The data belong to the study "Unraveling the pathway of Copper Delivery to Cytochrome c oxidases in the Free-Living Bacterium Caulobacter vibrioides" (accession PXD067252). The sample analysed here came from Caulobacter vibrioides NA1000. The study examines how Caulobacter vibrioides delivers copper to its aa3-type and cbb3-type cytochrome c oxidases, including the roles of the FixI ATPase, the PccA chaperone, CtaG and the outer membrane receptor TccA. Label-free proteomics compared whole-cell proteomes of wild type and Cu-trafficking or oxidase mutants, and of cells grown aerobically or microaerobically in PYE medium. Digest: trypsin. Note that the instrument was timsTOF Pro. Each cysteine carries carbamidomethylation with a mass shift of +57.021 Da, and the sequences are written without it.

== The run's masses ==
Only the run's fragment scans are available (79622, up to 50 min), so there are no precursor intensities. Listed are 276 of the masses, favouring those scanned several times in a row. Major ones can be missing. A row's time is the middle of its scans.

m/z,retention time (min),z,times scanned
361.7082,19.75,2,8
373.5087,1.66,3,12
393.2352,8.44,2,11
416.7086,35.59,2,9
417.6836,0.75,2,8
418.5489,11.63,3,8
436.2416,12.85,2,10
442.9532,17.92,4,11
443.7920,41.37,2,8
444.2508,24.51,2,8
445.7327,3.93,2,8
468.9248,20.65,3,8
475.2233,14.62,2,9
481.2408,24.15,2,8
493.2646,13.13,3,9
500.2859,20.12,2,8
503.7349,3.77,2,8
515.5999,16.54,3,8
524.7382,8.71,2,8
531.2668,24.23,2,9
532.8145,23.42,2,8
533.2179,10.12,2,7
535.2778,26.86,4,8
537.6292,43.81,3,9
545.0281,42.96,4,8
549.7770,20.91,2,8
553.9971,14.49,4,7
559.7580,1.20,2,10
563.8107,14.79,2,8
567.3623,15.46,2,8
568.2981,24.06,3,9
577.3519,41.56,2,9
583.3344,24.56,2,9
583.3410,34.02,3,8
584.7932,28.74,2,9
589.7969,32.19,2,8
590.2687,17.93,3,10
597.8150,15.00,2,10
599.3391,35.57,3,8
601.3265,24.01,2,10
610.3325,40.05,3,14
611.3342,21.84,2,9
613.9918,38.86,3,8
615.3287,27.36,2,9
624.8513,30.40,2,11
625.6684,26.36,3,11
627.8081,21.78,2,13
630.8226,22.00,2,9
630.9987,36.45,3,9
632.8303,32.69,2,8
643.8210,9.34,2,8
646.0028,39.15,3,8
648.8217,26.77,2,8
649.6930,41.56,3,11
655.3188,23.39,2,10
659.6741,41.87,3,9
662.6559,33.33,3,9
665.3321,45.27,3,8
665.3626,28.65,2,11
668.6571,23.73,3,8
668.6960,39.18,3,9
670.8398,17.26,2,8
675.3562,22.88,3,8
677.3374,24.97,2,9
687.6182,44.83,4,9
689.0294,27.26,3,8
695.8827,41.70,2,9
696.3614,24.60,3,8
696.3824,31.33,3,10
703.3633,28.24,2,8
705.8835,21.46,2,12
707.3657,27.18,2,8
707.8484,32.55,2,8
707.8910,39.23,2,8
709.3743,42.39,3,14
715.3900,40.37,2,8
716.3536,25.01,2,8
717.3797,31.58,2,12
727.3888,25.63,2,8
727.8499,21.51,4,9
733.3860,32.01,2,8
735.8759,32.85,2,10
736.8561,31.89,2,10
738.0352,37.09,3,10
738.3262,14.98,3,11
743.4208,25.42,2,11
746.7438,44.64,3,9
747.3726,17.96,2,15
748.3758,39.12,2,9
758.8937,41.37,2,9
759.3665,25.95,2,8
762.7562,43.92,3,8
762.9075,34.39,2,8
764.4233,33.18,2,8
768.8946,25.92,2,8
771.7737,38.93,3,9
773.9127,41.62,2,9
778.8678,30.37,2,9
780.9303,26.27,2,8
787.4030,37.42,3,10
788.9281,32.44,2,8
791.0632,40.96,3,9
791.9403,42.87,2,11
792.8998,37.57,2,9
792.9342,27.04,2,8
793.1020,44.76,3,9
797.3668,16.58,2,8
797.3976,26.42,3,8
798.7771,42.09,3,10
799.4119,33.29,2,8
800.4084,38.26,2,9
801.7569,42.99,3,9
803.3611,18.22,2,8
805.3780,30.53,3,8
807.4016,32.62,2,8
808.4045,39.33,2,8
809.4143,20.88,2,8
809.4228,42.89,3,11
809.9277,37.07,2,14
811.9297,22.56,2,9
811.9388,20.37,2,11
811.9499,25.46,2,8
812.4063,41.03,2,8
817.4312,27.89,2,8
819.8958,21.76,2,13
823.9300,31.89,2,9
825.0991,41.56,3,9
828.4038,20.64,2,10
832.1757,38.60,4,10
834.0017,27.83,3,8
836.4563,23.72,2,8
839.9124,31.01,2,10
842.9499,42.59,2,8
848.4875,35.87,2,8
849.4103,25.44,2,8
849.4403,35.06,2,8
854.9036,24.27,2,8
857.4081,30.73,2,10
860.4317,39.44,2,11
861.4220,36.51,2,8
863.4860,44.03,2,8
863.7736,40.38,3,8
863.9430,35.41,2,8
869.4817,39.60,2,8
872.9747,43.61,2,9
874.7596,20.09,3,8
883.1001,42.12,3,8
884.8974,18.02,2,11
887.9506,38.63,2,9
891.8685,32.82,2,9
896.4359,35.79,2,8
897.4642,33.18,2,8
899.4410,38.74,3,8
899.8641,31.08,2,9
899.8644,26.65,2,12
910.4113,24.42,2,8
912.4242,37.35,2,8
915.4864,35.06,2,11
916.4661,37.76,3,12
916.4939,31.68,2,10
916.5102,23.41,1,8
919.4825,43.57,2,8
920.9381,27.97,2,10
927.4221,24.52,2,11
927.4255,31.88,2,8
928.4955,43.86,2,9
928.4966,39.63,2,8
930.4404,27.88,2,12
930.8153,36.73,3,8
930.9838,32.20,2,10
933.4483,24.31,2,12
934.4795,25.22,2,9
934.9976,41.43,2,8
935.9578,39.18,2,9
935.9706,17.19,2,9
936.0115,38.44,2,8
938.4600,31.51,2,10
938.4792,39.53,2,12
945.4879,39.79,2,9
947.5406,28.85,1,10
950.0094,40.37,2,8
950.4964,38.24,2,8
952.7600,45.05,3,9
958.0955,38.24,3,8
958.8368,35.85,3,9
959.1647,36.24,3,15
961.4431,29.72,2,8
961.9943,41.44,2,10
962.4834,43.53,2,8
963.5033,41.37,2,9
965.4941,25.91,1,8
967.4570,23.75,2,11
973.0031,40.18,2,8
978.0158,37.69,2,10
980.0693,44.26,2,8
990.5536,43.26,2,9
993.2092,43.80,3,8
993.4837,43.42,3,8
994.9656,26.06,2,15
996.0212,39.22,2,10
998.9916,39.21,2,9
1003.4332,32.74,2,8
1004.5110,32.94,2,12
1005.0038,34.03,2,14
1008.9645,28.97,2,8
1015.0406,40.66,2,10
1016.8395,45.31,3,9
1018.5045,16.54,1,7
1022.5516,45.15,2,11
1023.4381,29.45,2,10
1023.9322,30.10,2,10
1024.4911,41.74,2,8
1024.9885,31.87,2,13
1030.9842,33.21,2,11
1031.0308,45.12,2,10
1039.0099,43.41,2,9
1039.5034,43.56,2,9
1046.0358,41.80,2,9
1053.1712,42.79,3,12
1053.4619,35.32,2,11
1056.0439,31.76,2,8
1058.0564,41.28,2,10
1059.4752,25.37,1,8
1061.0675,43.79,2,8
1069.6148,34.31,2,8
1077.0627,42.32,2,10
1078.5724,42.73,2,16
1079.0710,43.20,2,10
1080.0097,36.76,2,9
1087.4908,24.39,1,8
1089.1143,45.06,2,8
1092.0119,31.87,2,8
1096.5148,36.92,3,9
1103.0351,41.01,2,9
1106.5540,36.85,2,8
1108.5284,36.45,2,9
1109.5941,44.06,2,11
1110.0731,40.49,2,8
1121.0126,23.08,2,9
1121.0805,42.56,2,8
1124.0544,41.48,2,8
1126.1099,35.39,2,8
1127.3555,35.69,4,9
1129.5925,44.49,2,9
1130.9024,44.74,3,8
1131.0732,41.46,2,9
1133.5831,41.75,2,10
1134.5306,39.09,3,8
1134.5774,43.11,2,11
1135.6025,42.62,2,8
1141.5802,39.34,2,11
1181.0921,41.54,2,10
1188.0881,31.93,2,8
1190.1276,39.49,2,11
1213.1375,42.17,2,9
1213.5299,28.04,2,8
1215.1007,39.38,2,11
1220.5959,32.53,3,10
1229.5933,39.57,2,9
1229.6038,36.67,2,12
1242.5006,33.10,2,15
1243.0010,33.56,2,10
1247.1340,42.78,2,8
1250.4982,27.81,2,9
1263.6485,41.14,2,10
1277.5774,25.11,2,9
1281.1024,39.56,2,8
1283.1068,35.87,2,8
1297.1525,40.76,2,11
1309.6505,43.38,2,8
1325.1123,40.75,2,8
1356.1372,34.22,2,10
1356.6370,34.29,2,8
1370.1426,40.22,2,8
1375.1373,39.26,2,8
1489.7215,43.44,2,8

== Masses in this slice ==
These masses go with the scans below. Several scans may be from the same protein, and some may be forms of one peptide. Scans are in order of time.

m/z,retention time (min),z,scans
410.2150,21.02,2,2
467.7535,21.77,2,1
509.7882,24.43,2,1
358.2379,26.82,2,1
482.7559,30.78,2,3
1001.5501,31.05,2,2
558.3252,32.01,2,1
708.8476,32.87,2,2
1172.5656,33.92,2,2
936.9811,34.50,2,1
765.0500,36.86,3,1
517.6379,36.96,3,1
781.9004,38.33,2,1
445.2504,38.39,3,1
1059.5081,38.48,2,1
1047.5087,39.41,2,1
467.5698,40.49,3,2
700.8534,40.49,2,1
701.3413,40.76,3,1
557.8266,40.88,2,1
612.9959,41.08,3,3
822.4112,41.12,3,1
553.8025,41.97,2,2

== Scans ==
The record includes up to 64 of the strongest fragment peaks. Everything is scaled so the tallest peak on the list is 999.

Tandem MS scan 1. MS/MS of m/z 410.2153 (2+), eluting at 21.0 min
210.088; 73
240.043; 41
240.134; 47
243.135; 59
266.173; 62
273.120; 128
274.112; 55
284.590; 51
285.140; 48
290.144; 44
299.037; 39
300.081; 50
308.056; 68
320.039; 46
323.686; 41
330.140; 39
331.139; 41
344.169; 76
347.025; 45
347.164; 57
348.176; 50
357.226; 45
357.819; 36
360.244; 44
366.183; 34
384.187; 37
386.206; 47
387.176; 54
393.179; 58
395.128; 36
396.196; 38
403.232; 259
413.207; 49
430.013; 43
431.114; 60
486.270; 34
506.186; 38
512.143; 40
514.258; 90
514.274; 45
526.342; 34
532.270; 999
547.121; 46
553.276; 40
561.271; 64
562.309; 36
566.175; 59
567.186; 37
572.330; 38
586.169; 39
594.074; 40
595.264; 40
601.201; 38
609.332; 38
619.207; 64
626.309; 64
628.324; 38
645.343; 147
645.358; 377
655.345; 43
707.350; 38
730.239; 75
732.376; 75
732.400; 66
Candidates, best first:
  SSLEIDR - firm, 99%
Assigned peaks: 532.270 (y4), 645.358 (y5), 403.232 (y3), 273.120 (y2-17), 514.258 (y4-18), 732.400 (y6), 243.135 (internal-LE), 386.206 (y3-17), 290.144 (y2), 628.324 (y5-17)

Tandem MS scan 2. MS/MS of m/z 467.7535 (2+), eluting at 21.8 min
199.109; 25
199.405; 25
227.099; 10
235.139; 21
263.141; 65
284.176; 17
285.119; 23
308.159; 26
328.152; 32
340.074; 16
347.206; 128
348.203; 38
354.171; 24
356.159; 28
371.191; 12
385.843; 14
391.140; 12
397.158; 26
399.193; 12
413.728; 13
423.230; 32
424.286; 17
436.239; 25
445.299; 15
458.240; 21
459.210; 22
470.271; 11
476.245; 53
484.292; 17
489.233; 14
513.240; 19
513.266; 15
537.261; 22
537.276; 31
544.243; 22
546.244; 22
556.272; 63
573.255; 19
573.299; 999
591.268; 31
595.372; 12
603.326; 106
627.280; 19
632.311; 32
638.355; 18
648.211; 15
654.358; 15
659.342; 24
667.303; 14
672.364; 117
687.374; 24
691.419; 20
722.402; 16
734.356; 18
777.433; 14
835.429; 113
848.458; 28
Candidates, best first:
  VYVPETAR - firm, 99%
Assigned peaks: 573.299 (y5), 347.206 (y3), 672.364 (y6), 835.429 (y7), 263.141 (b2), 556.272 (y5-17), 476.245 (y4), 328.152 (internal-PET), 235.139 (a2), 458.240 (y4-18), 654.358 (y6-18), 489.233 (internal-YVPE)

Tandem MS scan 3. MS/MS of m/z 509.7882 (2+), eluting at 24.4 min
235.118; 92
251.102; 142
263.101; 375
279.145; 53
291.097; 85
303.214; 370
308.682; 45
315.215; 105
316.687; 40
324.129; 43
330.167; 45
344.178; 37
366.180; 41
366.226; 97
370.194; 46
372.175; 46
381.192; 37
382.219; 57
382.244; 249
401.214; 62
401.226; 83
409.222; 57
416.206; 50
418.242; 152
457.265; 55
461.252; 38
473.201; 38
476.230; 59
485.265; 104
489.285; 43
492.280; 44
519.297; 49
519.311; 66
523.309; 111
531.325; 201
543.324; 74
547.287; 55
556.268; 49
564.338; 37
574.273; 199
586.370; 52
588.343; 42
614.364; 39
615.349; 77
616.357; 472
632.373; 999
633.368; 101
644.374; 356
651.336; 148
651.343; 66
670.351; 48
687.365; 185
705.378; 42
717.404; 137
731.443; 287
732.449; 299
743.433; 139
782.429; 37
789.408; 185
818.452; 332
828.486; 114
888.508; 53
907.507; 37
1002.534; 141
Candidates, best first:
  TVTTPHHLL - firm, 98%
Assigned peaks: 616.357 (y5), 818.452 (y7), 382.244 (y3), 717.404 (y6), 308.682 (y5^2)

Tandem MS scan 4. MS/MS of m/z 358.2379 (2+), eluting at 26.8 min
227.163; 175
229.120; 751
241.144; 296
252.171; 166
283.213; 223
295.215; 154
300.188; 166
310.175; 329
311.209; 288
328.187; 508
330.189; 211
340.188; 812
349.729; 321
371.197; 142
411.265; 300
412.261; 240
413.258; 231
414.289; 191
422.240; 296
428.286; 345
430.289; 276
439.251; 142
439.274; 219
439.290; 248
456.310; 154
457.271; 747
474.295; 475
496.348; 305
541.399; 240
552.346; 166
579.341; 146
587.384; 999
Candidates, best first:
  LKGLLTA - speculative, 35%
  other - fair, 65%
Assigned peaks: 474.295 (y5), 349.729 (prec-17^2)

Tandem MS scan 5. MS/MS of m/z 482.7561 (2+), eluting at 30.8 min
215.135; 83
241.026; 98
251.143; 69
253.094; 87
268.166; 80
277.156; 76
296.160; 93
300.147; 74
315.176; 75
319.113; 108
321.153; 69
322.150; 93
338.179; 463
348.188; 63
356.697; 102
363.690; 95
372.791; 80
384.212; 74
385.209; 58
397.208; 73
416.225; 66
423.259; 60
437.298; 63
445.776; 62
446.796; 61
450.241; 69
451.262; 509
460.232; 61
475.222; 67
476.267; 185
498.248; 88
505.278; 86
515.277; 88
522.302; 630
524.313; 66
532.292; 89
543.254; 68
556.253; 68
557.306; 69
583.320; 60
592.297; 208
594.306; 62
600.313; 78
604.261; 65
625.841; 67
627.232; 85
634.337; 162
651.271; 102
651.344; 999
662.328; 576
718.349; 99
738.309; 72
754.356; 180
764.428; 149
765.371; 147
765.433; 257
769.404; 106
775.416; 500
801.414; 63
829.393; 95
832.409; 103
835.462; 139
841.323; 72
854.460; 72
Candidates, best first:
  EALEALYR - firm, 99%
Assigned peaks: 651.344 (y5), 522.302 (y4), 451.262 (y3), 338.179 (y2), 764.428 (y6), 835.462 (y7), 296.160 (b3-18), 505.278 (y4-17), 321.153 (y2-17), 348.188 (internal-ALY), 385.209 (internal-ALEA)

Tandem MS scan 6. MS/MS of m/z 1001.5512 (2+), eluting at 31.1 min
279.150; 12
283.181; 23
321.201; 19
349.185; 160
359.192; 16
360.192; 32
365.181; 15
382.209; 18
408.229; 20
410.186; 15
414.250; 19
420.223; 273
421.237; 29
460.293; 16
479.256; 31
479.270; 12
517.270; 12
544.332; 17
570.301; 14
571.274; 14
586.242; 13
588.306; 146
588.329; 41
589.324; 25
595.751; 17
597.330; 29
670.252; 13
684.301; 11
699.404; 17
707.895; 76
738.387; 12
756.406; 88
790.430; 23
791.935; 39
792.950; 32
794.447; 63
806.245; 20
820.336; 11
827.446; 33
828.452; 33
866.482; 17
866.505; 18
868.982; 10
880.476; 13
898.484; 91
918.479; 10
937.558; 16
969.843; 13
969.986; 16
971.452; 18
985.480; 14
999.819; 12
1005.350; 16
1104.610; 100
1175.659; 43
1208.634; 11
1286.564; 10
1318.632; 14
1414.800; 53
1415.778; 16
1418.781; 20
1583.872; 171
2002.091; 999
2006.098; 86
Candidates, best first: no peptide assigned

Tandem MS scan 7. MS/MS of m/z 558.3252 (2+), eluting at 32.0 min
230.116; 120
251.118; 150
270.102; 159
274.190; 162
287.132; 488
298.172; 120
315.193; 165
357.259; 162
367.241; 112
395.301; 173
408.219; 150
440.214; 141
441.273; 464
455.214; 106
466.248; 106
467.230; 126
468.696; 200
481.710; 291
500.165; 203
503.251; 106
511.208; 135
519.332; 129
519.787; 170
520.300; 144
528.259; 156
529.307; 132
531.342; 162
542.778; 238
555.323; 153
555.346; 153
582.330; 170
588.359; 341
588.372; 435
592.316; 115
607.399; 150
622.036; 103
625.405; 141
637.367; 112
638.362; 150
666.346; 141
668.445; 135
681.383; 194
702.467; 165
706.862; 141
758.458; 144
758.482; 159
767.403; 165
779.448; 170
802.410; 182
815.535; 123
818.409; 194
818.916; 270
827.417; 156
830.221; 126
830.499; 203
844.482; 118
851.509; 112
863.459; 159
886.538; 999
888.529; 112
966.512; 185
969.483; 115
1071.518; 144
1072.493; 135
Candidates, best first:
  TQGAGLGLSIAK - good, 90%
Assigned peaks: 886.538 (y10), 287.132 (b3), 588.372 (y6), 767.403 (b9-18), 531.342 (y5), 758.482 (y8), 230.116 (b2)

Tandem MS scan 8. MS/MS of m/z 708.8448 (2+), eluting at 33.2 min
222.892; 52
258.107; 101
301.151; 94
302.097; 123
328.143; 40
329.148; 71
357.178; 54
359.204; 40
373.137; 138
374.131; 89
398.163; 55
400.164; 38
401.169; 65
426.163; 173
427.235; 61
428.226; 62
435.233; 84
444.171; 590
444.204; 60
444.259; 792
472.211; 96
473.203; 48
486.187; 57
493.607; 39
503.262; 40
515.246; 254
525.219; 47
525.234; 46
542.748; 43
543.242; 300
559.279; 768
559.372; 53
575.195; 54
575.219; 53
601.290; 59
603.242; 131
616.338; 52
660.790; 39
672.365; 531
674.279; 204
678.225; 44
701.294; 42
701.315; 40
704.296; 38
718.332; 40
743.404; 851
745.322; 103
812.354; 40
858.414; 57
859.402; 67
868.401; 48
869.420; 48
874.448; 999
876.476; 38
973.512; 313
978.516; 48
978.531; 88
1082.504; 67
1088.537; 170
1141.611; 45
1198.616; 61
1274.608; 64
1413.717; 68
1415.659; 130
Candidates, best first:
  AADADVMAIDPATR - firm, 99%
Assigned peaks: 874.448 (y8), 743.404 (y7), 444.259 (y4), 559.279 (y5), 444.171 (b5), 672.365 (y6), 973.512 (y9), 543.242 (b6), 515.246 (a6), 674.279 (b7), 426.163 (b5-18), 1088.537 (y10), 373.137 (internal-ADAD), 302.097 (internal-DAD), 745.322 (b8), 258.107 (b3), 301.151 (a4), 329.148 (b4), 401.169 (internal-DADV), 1274.608 (y12), 427.235 (y4-17), 858.414 (b9), 525.234 (b6-18)

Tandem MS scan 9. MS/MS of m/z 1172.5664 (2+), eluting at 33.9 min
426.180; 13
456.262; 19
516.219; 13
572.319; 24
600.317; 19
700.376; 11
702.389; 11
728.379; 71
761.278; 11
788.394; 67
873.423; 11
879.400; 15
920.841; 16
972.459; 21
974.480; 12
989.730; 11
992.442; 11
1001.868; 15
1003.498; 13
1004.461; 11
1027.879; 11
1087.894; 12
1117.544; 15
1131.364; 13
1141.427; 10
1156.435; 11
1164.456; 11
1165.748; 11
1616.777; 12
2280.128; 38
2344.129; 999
Candidates, best first:
  ICGGLVQPM[Oxidation]PSALSEPQASETR - good, 90%
Assigned peaks: 2344.129 (prec), 728.379 (b7), 788.394 (y7), 572.319 (a6), 972.459 (b9), 600.317 (b6), 1117.544 (y10), 1616.777 (y15), 700.376 (a7), 1004.461 (y9)

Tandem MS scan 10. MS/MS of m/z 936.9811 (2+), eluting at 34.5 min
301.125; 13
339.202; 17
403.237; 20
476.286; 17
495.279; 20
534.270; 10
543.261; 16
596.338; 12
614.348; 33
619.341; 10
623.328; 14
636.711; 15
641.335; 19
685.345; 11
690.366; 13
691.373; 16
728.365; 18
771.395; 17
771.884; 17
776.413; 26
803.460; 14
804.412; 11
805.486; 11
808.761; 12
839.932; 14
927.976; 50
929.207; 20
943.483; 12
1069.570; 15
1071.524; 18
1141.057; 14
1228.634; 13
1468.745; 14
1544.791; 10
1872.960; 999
Candidates, best first:
  ALFATHYHELATLETR - good, 90%
Assigned peaks: 1872.960 (prec), 927.976 (prec-18^2), 776.413 (a7), 403.237 (b4), 641.335 (b6), 771.395 (y13^2), 1069.570 (y9), 803.460 (y7), 1468.745 (b13), 623.328 (b6-18), 690.366 (y6), 804.412 (b7), 685.345 (y11^2), 619.341 (y5)

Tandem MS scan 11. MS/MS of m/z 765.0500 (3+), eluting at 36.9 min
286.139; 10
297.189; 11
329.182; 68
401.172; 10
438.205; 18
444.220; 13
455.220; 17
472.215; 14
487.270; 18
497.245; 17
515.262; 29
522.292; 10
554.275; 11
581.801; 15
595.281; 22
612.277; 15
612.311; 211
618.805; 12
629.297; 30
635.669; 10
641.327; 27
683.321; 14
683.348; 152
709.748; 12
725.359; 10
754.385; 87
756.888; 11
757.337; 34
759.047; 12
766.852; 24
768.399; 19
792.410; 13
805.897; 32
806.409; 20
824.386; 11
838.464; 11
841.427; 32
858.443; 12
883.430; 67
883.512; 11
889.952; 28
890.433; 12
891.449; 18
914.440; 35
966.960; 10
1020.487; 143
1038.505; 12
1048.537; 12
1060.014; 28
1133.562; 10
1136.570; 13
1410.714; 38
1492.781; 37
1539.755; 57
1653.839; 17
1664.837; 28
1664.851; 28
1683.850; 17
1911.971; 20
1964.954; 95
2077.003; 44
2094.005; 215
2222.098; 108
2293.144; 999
Candidates, best first:
  AKEWNGDLVFLHEAAPGPADR - firm, 99%
Assigned peaks: 2293.144 (prec), 2094.005 (y19), 612.311 (y6), 683.348 (y7), 1020.487 (y10), 2222.098 (y20), 1964.954 (y18), 754.385 (y8), 329.182 (b3), 883.430 (y9), 1539.755 (b13), 2077.003 (y19-17), 1410.714 (b12), 1492.781 (y14), 914.440 (b8), 841.427 (b15^2), 805.897 (b14^2), 629.297 (b5), 515.262 (b4), 1664.837 (y16), 889.952 (b16^2), 1060.014 (b20^2), 595.281 (y6-17), 497.245 (b4-18), 612.277 (b5-17), 1038.505 (y19-18^2), 759.047 (prec-18^3), 286.139 (internal-GDL), 1133.562 (y11)

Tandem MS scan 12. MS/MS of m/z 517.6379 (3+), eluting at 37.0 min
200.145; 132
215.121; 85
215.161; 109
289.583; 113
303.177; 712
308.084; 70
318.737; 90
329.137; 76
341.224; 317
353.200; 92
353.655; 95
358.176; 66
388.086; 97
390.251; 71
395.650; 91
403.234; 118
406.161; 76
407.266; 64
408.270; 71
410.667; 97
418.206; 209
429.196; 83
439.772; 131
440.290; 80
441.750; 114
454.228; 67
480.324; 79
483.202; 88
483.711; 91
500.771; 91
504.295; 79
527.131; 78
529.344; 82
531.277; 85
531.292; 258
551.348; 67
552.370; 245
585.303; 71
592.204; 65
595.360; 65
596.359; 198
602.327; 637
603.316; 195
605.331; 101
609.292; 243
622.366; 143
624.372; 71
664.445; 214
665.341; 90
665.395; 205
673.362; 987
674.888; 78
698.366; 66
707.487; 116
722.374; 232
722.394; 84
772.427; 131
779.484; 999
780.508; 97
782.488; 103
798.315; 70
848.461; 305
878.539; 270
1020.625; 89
Candidates, best first:
  LARPLLDVAAIDQR - firm, 99%
Assigned peaks: 779.484 (b7), 673.362 (y6), 303.177 (y2), 602.327 (y5), 341.224 (b3), 878.539 (b8), 531.292 (y4), 664.445 (b6), 418.206 (y3), 439.772 (b8^2), 772.427 (y7), 500.771 (y9^2), 1020.625 (b10), 674.888 (y12-18^2), 585.303 (y5-17)

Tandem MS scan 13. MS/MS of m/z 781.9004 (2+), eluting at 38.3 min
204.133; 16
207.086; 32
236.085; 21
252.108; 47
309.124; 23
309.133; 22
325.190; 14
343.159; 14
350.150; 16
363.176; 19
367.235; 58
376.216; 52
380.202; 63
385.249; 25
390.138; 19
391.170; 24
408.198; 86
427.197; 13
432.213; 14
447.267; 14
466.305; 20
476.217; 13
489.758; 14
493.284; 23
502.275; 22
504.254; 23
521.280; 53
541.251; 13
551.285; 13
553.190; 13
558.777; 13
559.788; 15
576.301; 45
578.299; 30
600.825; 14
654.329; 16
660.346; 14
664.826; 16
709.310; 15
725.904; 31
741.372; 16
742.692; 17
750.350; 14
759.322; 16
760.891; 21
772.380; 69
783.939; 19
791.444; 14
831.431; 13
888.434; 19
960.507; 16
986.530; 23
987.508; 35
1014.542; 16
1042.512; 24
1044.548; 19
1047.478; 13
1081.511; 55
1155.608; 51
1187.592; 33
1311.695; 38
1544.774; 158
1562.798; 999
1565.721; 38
Candidates, best first:
  HNGVLGYFVEATAGK - firm, 99%
Assigned peaks: 1562.798 (prec), 408.198 (b4), 380.202 (a4), 521.280 (b5), 376.216 (y4), 1155.608 (y11), 252.108 (b2), 576.301 (y6), 1311.695 (y13), 987.508 (b9), 1187.592 (b11), 578.299 (b6), 1042.512 (y10), 391.170 (b4-17), 493.284 (a5), 504.254 (b5-17), 309.133 (b3), 888.434 (b8), 204.133 (y2), 741.372 (b7), 558.777 (b10^2)

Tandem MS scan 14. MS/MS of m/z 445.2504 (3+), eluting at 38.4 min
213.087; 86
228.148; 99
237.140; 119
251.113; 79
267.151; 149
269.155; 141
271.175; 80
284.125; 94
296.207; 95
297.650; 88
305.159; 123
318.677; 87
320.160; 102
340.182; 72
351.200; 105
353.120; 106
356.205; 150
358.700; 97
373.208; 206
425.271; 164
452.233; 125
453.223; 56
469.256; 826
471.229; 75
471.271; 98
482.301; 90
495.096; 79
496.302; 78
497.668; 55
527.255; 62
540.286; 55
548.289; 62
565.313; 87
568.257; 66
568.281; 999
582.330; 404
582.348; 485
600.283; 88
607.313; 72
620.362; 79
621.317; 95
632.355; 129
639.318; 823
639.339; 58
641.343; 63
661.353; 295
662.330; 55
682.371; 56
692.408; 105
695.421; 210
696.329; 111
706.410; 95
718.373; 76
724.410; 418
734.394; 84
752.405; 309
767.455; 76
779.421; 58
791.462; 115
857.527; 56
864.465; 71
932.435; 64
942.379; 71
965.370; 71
Candidates, best first:
  ARQPDALIFFR - firm, 99%
Assigned peaks: 568.281 (b5), 469.256 (y3), 639.318 (b6), 582.348 (y4), 724.410 (a7), 752.405 (b7), 695.421 (y5), 356.205 (b3), 452.233 (y3-17), 305.159 (y2-17), 320.160 (b6^2), 228.148 (b2), 621.317 (b6-18), 284.125 (internal-PDA), 565.313 (y4-17), 213.087 (internal-PD), 734.394 (b7-18), 864.465 (y7-17), 540.286 (a5)

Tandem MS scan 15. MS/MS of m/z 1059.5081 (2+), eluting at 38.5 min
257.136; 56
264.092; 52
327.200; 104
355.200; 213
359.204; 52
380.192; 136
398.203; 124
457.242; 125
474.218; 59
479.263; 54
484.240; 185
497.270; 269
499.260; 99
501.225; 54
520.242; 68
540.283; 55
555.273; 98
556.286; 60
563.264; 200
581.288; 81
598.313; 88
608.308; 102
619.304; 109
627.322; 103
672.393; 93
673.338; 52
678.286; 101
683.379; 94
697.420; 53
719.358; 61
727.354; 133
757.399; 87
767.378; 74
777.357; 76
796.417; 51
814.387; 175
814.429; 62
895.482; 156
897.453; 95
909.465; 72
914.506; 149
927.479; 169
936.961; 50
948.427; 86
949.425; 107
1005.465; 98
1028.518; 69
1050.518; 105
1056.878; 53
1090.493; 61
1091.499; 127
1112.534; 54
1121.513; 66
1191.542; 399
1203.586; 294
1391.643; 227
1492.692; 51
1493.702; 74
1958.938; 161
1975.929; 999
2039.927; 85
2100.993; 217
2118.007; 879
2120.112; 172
Candidates, best first:
  AAPSAVETSLADLDVDGM[Oxidation]SPR - firm, 99%
Assigned peaks: 1975.929 (y19), 2118.007 (prec), 1191.542 (y11), 497.270 (b6), 1391.643 (y13), 355.200 (internal-PSAV), 563.264 (y5), 484.240 (internal-PSAVE), 814.387 (b9), 927.479 (b10), 380.192 (b5-18), 727.354 (b8), 398.203 (b5), 608.308 (b7-18), 678.286 (y6), 499.260 (y5-64), 1005.465 (y9), 777.357 (y7), 1493.702 (y14 iso1), 909.465 (b10-18), 479.263 (b6-18), 359.204 (y3), 1492.692 (y14)
Looks chimeric with: IISESGLNVIAANDLSDGAEK/2 at m/z 1058.54, with 719.358 (y7), 814.429 (b8), 948.427 (y9), 1090.493 (y11), 1203.586 (y12)

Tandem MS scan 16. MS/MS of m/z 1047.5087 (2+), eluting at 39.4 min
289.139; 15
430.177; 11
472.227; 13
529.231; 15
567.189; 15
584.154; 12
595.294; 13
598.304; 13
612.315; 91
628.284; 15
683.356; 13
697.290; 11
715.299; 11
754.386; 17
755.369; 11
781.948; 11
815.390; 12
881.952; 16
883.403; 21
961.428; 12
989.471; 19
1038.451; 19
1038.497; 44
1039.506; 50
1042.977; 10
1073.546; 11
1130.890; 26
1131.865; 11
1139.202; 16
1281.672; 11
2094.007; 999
Against scan 11, the neutral mass is about 199.13 Da lighter. Recurring here: scan 11's y6, y7 and y8. Shifted by that mass: scan 11's b5 to 430.177 (b3 here), b8 to 715.299 (b6 here).
Candidates, best first:
  EWNGDLVFLHEAAPGPADR - good, 90%
Assigned peaks: 2094.007 (prec), 612.315 (y6), 1038.497 (prec-18^2), 754.386 (y8), 595.294 (y6-17), 683.356 (y7), 961.428 (b8), 430.177 (b3), 697.290 (b6-18), 715.299 (b6)

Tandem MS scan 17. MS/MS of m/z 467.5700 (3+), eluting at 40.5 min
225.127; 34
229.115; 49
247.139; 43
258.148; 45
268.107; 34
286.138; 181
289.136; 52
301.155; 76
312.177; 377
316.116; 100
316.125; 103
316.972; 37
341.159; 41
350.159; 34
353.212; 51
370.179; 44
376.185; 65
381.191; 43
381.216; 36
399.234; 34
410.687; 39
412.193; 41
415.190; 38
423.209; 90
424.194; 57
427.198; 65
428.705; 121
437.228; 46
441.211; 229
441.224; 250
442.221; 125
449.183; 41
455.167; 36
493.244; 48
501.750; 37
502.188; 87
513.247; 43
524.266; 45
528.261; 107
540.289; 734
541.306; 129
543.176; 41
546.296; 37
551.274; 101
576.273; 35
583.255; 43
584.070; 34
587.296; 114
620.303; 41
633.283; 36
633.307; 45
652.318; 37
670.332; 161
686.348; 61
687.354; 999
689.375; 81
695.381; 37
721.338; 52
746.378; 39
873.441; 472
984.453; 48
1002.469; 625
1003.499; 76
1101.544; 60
Candidates, best first:
  LDAVEWFVEHR - firm, 99%
Assigned peaks: 687.354 (y5), 540.289 (y4), 1002.469 (y7), 873.441 (y6), 312.177 (y2), 441.224 (y3), 286.138 (internal-DAV), 670.332 (y5-17), 428.705 (y6-17^2), 528.261 (b5), 551.274 (y8^2), 423.209 (y3-18), 376.185 (internal-FVE), 1101.544 (y8), 424.194 (y3-17), 229.115 (b2), 984.453 (y7-18), 437.228 (y6^2), 513.247 (internal-FVEH), 501.750 (y7^2), 381.216 (b4-18)

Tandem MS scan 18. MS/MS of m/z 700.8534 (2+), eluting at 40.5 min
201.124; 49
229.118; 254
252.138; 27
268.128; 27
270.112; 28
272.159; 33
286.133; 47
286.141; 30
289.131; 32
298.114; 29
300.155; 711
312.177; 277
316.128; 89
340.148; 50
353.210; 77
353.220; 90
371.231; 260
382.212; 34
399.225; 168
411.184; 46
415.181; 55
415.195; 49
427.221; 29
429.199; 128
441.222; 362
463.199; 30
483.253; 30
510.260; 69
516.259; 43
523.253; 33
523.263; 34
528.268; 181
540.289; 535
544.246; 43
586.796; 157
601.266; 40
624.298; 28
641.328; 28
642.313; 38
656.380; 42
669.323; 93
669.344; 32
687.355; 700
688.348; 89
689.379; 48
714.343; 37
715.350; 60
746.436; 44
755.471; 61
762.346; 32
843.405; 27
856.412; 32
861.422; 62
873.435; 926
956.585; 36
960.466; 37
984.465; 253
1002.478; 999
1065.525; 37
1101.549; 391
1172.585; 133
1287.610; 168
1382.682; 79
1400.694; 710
The same neutral mass as scan 17, at another charge and at about the same time. Shared peaks include that scan's b5, y2, y3, y4, y5, y6, y7 and y8.
Candidates, best first:
  LDAVEWFVEHR - firm, 99%
Assigned peaks: 1002.478 (y7), 873.435 (y6), 300.155 (b3), 1400.694 (prec), 687.355 (y5), 540.289 (y4), 1101.549 (y8), 441.222 (y3), 312.177 (y2), 371.231 (a4), 229.118 (b2), 984.465 (y7-18), 528.268 (b5), 1287.610 (y10), 399.225 (b4), 586.796 (y9^2), 1172.585 (y9), 316.128 (internal-EW), 510.260 (b5-18), 861.422 (b7), 415.181 (internal-DAVE), 201.124 (a2), 415.195 (internal-VEW), 714.343 (b6), 523.263 (y4-17), 272.159 (a3), 856.412 (y6-17), 669.344 (y5-18), 463.199 (internal-EWF), 286.141 (internal-DAV), 843.405 (b7-18)

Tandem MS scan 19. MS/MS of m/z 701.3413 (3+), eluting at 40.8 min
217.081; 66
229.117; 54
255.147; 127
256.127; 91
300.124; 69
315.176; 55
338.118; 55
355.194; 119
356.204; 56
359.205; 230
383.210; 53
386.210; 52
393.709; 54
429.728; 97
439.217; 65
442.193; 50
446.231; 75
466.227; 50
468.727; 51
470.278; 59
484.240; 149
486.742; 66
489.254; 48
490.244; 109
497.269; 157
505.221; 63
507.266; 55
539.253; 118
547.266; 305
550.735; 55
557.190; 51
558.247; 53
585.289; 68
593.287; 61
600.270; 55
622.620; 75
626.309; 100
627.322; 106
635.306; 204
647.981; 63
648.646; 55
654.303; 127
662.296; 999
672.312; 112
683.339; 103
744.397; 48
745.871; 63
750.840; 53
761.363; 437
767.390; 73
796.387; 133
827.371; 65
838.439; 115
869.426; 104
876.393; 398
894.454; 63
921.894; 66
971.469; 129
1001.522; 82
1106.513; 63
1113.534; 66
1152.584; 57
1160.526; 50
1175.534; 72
Against scan 15, the neutral mass is about 16.00 Da lighter. Recurring here: that scan's b6 and y3. Moved by the same mass: that scan's y5 to 547.266, y6 to 662.296, y7 to 761.363, y11 to 1175.534.
Candidates, best first:
  AAPSAVETSLADLDVDGMSPR - firm, 99%
Assigned peaks: 662.296 (y6), 761.363 (y7), 876.393 (y8), 547.266 (y5), 359.205 (y3), 497.269 (b6), 484.240 (internal-PSAVE), 796.387 (b9-18), 971.469 (y9-18), 255.147 (y2-17), 490.244 (y4), 626.309 (b7), 1175.534 (y11), 585.289 (internal-PSAVET), 1113.534 (b12), 229.117 (internal-VE)

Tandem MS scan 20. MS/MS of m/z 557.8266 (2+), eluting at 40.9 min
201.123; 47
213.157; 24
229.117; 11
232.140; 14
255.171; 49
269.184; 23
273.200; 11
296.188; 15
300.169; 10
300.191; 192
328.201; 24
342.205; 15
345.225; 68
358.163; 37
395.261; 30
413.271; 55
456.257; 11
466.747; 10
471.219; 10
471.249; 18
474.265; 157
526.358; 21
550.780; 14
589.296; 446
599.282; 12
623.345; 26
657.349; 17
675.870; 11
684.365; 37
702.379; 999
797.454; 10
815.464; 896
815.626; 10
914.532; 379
Candidates, best first:
  SLVILDEIGR - firm, 99%
Assigned peaks: 702.379 (y6), 815.464 (y7), 589.296 (y5), 914.532 (y8), 300.191 (b3), 474.265 (y4), 345.225 (y3), 413.271 (b4), 201.123 (b2), 358.163 (internal-LDE), 684.365 (y6-18), 395.261 (b4-18), 328.201 (y3-17), 526.358 (b5), 342.205 (internal-ILD), 232.140 (y2), 456.257 (y4-18), 229.117 (internal-LD), 797.454 (y7-18)

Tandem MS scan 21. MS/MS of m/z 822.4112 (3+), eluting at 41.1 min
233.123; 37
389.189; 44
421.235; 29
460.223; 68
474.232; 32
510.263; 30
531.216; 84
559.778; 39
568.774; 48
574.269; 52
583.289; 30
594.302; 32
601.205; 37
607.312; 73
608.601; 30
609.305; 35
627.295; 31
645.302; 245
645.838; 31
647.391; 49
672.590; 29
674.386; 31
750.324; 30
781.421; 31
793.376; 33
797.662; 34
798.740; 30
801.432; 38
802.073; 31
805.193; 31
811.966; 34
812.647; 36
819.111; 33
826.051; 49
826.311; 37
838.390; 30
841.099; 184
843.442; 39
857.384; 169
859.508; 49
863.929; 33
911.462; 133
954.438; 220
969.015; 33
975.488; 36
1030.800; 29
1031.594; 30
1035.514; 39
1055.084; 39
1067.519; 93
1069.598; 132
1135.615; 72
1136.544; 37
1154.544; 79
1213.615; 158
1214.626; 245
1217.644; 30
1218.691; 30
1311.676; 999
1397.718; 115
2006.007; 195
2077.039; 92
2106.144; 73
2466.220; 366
Candidates, best first:
  LAGM[Oxidation]AGGAPDPLSPPPFELEHAFK - good, 90%
Assigned peaks: 1311.676 (y11), 645.302 (b8), 1214.626 (y10), 954.438 (b11), 2006.007 (y19), 857.384 (b10), 1067.519 (b12), 2077.039 (y20), 1154.544 (b13), 607.312 (internal-PDPLSP), 460.223 (b5), 574.269 (b7), 389.189 (b4), 1136.544 (b13-18), 627.295 (b8-18)

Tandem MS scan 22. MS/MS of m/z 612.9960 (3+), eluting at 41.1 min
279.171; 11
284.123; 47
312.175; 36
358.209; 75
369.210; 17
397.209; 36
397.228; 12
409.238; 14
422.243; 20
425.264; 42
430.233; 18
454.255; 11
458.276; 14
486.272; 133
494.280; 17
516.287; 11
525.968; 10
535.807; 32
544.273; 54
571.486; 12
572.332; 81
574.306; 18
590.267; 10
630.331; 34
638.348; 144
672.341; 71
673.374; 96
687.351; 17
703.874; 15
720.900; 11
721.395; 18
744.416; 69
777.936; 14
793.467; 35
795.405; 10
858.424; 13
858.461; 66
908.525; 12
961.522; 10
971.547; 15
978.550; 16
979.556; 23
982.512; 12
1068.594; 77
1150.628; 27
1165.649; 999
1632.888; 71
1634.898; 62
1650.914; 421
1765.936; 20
Candidates, best first:
  ADPLFQPPLNATFIHR - firm, 99%
Assigned peaks: 1165.649 (y10), 1650.914 (y14), 638.348 (y11-18^2), 486.272 (y8^2), 673.374 (y5), 572.332 (y4), 1068.594 (y9), 672.341 (b6), 1632.888 (y14-18), 744.416 (y6), 858.461 (y7), 544.273 (b5), 284.123 (b3), 425.264 (y3), 397.209 (b4), 312.175 (y2), 422.243 (internal-PPLN), 1765.936 (y15), 721.395 (y12^2 iso1), 971.547 (y8), 720.900 (y12^2), 961.522 (b9-18)

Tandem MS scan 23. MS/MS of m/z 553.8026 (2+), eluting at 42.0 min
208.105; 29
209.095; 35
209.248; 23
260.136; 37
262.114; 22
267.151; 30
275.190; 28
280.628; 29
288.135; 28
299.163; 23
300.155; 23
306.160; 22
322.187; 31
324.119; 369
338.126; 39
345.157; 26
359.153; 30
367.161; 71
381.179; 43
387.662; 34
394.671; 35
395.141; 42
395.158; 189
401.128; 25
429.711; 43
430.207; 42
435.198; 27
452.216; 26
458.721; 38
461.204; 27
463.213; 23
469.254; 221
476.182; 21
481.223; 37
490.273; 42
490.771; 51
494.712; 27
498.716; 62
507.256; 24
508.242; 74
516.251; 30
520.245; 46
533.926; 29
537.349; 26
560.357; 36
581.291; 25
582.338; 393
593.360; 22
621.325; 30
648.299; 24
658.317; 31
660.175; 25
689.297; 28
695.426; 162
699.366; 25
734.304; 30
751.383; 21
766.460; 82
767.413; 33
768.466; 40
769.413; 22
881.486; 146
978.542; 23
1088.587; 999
Compared with scan 14, the neutral mass is about 227.14 Da lighter. The peaks in common include scan 14's y3, y4 and y5.
Candidates, best first:
  QPDALIFFR - firm, 99%
Assigned peaks: 582.338 (y4), 324.119 (b3-17), 469.254 (y3), 395.158 (b4-17), 695.426 (y5), 881.486 (y7), 766.460 (y6), 508.242 (b5-17), 767.413 (b7-18), 322.187 (y2), 621.325 (b6-17), 208.105 (b2-18), 507.256 (b5-18), 300.155 (internal-DAL), 978.542 (y8)

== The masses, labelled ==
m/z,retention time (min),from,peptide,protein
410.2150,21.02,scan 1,SSLEIDR,mutS
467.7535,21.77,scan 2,VYVPETAR,kdpD
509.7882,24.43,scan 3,TVTTPHHLL,kdpD
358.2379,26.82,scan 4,LKGLLTA (only a guess),"mutS, if the peptide is right"
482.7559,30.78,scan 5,EALEALYR,mutS
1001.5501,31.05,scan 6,no label,-
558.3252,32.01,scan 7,TQGAGLGLSIAK,kdpD
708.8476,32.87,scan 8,AADADVMAIDPATR,mutS
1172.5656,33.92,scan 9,ICGGLVQPM[Oxidation]PSALSEPQASETR,mutS
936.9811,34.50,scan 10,ALFATHYHELATLETR,mutS
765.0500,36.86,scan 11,AKEWNGDLVFLHEAAPGPADR,mutS
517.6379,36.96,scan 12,LARPLLDVAAIDQR,mutS
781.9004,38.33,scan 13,HNGVLGYFVEATAGK,mutS
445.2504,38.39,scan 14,ARQPDALIFFR,mutS
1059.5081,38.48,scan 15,AAPSAVETSLADLDVDGM[Oxidation]SPR,mutS
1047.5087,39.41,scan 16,EWNGDLVFLHEAAPGPADR,mutS
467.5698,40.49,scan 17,LDAVEWFVEHR,mutS
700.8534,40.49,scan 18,LDAVEWFVEHR,mutS
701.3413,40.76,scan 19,AAPSAVETSLADLDVDGMSPR,mutS
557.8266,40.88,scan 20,SLVILDEIGR,mutS
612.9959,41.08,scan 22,ADPLFQPPLNATFIHR,mutS
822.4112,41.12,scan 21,LAGM[Oxidation]AGGAPDPLSPPPFELEHAFK,mutS
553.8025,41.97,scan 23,QPDALIFFR,mutS

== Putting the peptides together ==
- Scans 1, 5, 8, 9, 10, 11, 12, 13, 14, 15, 16, 17, 18, 19, 20, 21, 22 and 23: 16 peptides of DNA mismatch repair protein MutS (mutS, Q9AC54). These scans cover residues 30-40, 208-229, 277-297, 327-351, 397-420, 496-526, 729-738, 764-779, 790-810 and 868-896 of its 903 residues. Scan 4 may belong here too.
- Scans 2, 3 and 7: 3 peptides of histidine kinase (kdpD, A0A0H3C8H5). These scans cover residues 197-204, 842-853 and 884-892 of its 892 residues.